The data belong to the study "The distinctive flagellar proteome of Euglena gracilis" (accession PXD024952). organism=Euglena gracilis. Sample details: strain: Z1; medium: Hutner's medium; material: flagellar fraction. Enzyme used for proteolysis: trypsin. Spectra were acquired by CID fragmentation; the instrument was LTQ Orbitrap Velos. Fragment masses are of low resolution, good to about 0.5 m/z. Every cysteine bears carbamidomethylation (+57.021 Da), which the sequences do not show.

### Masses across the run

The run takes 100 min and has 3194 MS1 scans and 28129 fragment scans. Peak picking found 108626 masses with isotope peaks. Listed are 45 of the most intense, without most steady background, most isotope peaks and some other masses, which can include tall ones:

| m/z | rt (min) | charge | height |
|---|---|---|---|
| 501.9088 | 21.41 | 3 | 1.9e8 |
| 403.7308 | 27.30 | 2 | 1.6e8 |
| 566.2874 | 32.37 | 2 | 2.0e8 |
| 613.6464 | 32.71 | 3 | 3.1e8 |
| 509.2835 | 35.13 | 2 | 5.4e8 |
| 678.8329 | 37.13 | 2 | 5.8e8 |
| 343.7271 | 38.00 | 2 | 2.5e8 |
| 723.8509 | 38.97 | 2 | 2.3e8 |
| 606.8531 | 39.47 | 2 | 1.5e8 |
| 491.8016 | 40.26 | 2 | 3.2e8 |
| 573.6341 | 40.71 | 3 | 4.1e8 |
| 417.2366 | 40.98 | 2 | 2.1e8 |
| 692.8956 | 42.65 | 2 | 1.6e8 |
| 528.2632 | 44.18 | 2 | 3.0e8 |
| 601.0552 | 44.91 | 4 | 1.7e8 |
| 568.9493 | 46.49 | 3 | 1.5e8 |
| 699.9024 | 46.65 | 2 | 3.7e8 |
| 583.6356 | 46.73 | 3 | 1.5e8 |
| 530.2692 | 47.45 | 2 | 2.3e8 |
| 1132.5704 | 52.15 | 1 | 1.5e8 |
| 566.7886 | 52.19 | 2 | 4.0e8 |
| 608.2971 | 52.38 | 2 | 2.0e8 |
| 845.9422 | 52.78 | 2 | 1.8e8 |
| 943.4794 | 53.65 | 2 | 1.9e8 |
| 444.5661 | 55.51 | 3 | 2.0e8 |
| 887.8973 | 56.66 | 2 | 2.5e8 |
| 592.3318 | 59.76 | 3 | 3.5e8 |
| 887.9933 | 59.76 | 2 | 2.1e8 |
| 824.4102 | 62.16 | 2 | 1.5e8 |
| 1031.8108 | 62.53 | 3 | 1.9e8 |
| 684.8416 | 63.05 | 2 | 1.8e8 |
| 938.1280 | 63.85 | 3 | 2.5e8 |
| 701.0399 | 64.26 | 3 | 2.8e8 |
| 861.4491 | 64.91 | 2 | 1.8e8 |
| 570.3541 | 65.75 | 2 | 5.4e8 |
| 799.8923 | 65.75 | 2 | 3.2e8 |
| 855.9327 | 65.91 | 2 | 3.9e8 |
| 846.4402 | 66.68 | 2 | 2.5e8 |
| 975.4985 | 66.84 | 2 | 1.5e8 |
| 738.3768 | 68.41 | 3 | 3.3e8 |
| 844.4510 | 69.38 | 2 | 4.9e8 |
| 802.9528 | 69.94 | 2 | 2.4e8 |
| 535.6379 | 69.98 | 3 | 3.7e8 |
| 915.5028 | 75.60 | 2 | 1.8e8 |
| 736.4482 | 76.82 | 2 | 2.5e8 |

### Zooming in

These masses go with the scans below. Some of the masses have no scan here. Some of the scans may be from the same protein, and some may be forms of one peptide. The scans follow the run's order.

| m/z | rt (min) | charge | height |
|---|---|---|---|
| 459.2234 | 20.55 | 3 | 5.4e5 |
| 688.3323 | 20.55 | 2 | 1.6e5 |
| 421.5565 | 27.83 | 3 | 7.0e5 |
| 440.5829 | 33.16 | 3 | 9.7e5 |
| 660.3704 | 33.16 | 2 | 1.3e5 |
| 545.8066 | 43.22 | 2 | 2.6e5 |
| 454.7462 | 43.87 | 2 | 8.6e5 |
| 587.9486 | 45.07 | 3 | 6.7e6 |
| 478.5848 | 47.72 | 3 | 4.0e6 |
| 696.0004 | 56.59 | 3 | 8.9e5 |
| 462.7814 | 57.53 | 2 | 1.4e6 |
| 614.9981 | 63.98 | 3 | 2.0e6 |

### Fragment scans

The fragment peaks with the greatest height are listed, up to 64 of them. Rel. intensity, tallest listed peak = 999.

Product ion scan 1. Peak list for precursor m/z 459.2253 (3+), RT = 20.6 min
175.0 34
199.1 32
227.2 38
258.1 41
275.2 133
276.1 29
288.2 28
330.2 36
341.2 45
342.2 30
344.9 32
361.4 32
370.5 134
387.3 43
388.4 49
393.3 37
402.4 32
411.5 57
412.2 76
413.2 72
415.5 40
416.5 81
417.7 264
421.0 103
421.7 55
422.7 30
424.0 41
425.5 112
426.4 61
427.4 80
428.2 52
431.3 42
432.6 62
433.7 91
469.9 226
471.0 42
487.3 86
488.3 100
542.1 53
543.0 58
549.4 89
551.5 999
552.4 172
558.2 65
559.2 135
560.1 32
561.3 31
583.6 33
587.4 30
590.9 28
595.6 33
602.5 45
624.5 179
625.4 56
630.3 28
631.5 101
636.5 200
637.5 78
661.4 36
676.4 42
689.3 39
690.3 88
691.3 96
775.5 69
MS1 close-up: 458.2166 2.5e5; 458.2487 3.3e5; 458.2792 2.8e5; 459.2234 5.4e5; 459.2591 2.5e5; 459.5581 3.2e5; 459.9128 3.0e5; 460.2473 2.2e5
Labelled peaks:
m/z 175.0: y1
m/z 275.2: b2
m/z 288.2: y2
m/z 370.5: y6 2+
m/z 387.3: y3
m/z 421.0: b3-NH3
m/z 469.9: y8 2+
m/z 551.5: y9 2+
m/z 602.5: y5
m/z 631.5: y10 2+
First choice: NCYAQHSQVLR
Reliability: 99%
Source protein: Small ribosomal subunit protein eS1 (A0A7L5NWN2, Euglena gracilis)

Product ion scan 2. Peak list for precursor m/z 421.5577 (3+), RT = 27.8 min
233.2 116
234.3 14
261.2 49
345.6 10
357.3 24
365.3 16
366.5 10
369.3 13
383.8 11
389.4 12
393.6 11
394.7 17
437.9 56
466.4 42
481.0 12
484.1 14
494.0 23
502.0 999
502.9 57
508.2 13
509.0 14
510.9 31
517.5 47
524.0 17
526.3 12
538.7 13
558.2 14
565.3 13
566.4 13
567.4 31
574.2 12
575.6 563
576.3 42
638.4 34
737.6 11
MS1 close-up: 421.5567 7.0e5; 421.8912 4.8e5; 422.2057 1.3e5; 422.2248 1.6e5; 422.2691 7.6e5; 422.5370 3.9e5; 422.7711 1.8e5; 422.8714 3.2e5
Labelled peaks:
m/z 233.2: a2
m/z 261.2: b2
m/z 437.9: y7 2+
m/z 466.4: y8 2+
m/z 502.0: y9 2+
m/z 567.4: y4
m/z 575.6: y10 2+
m/z 638.4: y5
First choice: IFAGHVAEYQK
Reliability: 99%
Source protein: 60S large subunit ribosomal protein uL18 (A0A7L5NT06, Euglena gracilis)

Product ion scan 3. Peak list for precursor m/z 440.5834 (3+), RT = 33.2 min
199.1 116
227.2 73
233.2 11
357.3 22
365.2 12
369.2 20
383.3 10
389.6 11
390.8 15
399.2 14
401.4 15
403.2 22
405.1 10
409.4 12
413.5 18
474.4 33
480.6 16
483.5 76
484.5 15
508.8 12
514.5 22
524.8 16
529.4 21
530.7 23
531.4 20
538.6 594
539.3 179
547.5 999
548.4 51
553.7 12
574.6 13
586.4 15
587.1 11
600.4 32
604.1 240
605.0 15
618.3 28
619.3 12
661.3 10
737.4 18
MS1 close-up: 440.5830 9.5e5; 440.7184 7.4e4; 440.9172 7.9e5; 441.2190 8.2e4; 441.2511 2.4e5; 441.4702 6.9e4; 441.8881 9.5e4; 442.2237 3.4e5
Labelled peaks:
m/z 199.1: a2
m/z 357.3: y3
m/z 369.2: y7 2+
m/z 403.2: y11 3+
m/z 483.5: y9 2+
m/z 538.6: b10 2+ or y10-H2O 2+
m/z 547.5: y10 2+
m/z 600.4: y6
m/z 604.1: y11 2+
First choice: LLQEVHGGELPK
Reliability: 99%
Source protein: Small ribosomal subunit protein eS1 (A0A7L5NWN2, Euglena gracilis)

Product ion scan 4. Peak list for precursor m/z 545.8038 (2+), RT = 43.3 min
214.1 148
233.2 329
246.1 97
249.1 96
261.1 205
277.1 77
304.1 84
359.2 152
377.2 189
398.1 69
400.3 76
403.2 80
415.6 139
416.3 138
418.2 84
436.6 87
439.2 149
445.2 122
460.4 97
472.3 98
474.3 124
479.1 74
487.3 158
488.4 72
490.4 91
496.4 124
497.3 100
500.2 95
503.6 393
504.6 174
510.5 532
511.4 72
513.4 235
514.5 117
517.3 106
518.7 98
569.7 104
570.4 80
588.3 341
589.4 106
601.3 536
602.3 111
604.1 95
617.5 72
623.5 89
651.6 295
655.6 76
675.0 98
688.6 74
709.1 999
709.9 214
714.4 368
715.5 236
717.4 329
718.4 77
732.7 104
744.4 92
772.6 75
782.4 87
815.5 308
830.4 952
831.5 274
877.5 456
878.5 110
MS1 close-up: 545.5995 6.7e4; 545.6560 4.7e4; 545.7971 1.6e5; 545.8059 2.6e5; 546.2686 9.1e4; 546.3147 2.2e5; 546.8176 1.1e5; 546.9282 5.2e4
Labelled peaks:
m/z 214.1: b2
m/z 246.1: y2
m/z 359.2: y3
m/z 377.2: b3
m/z 439.2: y7 2+
m/z 472.3: b4-H2O
m/z 487.3: y4
m/z 490.4: b4
m/z 496.4: y8 2+
m/z 601.3: y5
m/z 602.3: y5 isotope
m/z 714.4: y6
m/z 877.5: y7
m/z 878.5: y7 isotope
First choice: VNYLNQLAR
Reliability: 99%
Source protein: thioredoxin-disulfide reductase (NADPH) (ntr2, W8VZ54, Euglena gracilis)

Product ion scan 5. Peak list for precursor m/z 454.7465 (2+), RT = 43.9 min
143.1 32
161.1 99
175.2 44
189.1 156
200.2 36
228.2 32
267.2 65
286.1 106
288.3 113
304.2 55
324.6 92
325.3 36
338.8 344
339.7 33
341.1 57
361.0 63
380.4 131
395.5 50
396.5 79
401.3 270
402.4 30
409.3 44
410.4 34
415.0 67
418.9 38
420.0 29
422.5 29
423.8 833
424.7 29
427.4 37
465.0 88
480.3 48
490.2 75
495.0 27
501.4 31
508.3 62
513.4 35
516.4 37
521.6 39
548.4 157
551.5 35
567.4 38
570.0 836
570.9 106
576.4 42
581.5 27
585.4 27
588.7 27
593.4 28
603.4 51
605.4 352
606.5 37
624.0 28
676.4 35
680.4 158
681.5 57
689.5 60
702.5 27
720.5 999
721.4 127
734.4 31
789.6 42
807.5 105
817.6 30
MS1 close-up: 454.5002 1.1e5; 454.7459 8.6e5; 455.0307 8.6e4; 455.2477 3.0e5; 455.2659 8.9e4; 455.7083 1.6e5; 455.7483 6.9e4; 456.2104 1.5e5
Labelled peaks:
m/z 161.1: a2
m/z 175.2: y1
m/z 189.1: b2
m/z 286.1: b3-H2O
m/z 288.3: y2
m/z 304.2: b3
m/z 401.3: y3
m/z 402.4: y3 isotope
m/z 490.2: b5-H2O
m/z 508.3: b5
m/z 548.4: y4
m/z 593.4: a6
m/z 603.4: b6-H2O
m/z 605.4: y5
m/z 606.5: y5 isotope
m/z 702.5: y6-H2O
m/z 720.5: y6
m/z 721.4: y6 isotope
m/z 734.4: b7
m/z 807.5: y7
First choice: TSDGFLLR
Reliability: 99%
Source protein: Small ribosomal subunit protein eS1 (A0A7L5NWN2, Euglena gracilis)

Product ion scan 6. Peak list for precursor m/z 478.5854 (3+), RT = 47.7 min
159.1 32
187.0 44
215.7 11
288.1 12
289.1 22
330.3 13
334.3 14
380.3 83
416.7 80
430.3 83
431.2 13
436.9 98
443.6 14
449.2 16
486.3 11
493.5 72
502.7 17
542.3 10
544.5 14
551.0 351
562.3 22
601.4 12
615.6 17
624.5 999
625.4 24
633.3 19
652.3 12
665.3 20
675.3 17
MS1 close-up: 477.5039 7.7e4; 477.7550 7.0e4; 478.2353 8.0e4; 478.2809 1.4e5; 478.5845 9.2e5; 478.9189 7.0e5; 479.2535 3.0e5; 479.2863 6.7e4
Labelled peaks: none
First choice: no confident match

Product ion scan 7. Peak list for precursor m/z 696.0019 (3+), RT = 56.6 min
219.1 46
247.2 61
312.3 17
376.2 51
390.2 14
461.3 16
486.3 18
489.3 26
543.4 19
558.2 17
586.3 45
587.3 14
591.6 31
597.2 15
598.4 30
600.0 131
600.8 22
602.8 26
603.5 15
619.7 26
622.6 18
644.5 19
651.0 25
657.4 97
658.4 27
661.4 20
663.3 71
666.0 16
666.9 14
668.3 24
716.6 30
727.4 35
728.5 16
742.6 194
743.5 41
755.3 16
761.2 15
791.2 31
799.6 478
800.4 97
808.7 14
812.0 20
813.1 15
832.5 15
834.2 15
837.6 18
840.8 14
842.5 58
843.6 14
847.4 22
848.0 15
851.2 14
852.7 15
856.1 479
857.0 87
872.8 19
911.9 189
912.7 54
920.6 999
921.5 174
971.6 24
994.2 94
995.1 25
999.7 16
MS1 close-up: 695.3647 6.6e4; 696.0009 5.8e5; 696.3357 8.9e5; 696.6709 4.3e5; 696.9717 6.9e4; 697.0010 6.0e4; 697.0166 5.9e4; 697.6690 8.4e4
Labelled peaks:
m/z 247.2: b2
m/z 376.2: b3
m/z 489.3: b4
m/z 586.3: b5-NH3
m/z 587.3: b5-NH3 isotope
m/z 598.4: y5
m/z 600.0: y10 2+
m/z 657.4: y11 2+
m/z 716.6: b6
m/z 727.4: y6
m/z 728.5: y6 isotope
m/z 742.6: y13 2+
m/z 799.6: y14 2+
m/z 842.5: y7
m/z 843.6: y7 isotope
m/z 856.1: y15 2+
m/z 911.9: y16-H2O 2+ or y16-NH3 2+
m/z 920.6: y16 2+
m/z 971.6: y8
m/z 994.2: y17 2+
First choice: VFELNLGDLNEDESQAHR
Reliability: 99%
Source protein: Small ribosomal subunit protein eS1 (A0A7L5NWN2, Euglena gracilis)

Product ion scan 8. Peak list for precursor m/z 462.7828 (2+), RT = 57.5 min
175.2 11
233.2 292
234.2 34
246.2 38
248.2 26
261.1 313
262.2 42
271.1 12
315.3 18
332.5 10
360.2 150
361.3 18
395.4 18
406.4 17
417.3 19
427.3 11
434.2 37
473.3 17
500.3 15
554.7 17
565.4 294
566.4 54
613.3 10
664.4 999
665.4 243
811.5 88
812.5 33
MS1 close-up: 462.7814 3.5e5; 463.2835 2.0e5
Labelled peaks:
m/z 233.2: a2
m/z 248.2: y2
m/z 261.1: b2
m/z 360.2: b3
m/z 361.3: b3 isotope
m/z 434.2: y4-H2O
m/z 473.3: b4
m/z 565.4: y5
m/z 566.4: y5 isotope
m/z 664.4: y6
m/z 665.4: y6 isotope
m/z 811.5: y7
m/z 812.5: y7 isotope
First choice: IFVIGFTK
Reliability: 99%
Source protein: Small ribosomal subunit protein eS1 (A0A7L5NWN2, Euglena gracilis)

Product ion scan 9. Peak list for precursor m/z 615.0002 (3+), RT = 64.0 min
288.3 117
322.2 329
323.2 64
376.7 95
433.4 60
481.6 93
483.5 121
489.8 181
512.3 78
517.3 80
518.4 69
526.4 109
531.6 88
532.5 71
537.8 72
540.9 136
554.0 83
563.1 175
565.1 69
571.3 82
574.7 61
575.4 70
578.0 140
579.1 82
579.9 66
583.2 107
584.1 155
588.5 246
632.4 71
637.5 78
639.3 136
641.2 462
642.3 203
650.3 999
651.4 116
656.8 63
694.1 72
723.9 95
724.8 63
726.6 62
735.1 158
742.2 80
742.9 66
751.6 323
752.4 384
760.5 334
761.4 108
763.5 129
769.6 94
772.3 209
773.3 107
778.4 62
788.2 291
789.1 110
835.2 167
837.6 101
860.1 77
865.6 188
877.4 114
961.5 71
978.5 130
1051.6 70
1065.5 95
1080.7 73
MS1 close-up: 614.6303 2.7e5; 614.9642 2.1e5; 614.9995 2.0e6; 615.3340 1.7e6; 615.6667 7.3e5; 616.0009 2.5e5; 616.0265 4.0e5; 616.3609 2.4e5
Labelled peaks: none
First choice: no peptide assigned

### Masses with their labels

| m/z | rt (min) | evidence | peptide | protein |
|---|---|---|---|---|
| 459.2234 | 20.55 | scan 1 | NCYAQHSQVLR | Small ribosomal subunit protein eS1 (A0A7L5NWN2) |
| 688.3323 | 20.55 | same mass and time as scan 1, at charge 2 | NCYAQHSQVLR | Small ribosomal subunit protein eS1 (A0A7L5NWN2) |
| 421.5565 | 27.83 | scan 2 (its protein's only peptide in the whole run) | IFAGHVAEYQK | 60S large subunit ribosomal protein uL18 (A0A7L5NT06) (rests on one peptide) |
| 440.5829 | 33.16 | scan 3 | LLQEVHGGELPK | Small ribosomal subunit protein eS1 (A0A7L5NWN2) |
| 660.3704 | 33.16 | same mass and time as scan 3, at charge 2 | LLQEVHGGELPK | Small ribosomal subunit protein eS1 (A0A7L5NWN2) |
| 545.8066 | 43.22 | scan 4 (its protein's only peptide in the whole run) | VNYLNQLAR | ntr2 (rests on one peptide) |
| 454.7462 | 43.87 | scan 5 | TSDGFLLR | Small ribosomal subunit protein eS1 (A0A7L5NWN2) |
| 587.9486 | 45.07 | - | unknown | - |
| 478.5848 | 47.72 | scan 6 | unknown | - |
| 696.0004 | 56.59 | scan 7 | VFELNLGDLNEDESQAHR | Small ribosomal subunit protein eS1 (A0A7L5NWN2) |
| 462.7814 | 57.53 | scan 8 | IFVIGFTK | Small ribosomal subunit protein eS1 (A0A7L5NWN2) |
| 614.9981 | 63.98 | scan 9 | unknown | - |

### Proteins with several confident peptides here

- Scans 1, 3, 5, 7 and 8: 5 peptides of Small ribosomal subunit protein eS1 (A0A7L5NWN2, Euglena gracilis). These scans cover residues 63-80, 127-142, 151-161 and 226-237 of its 249 residues.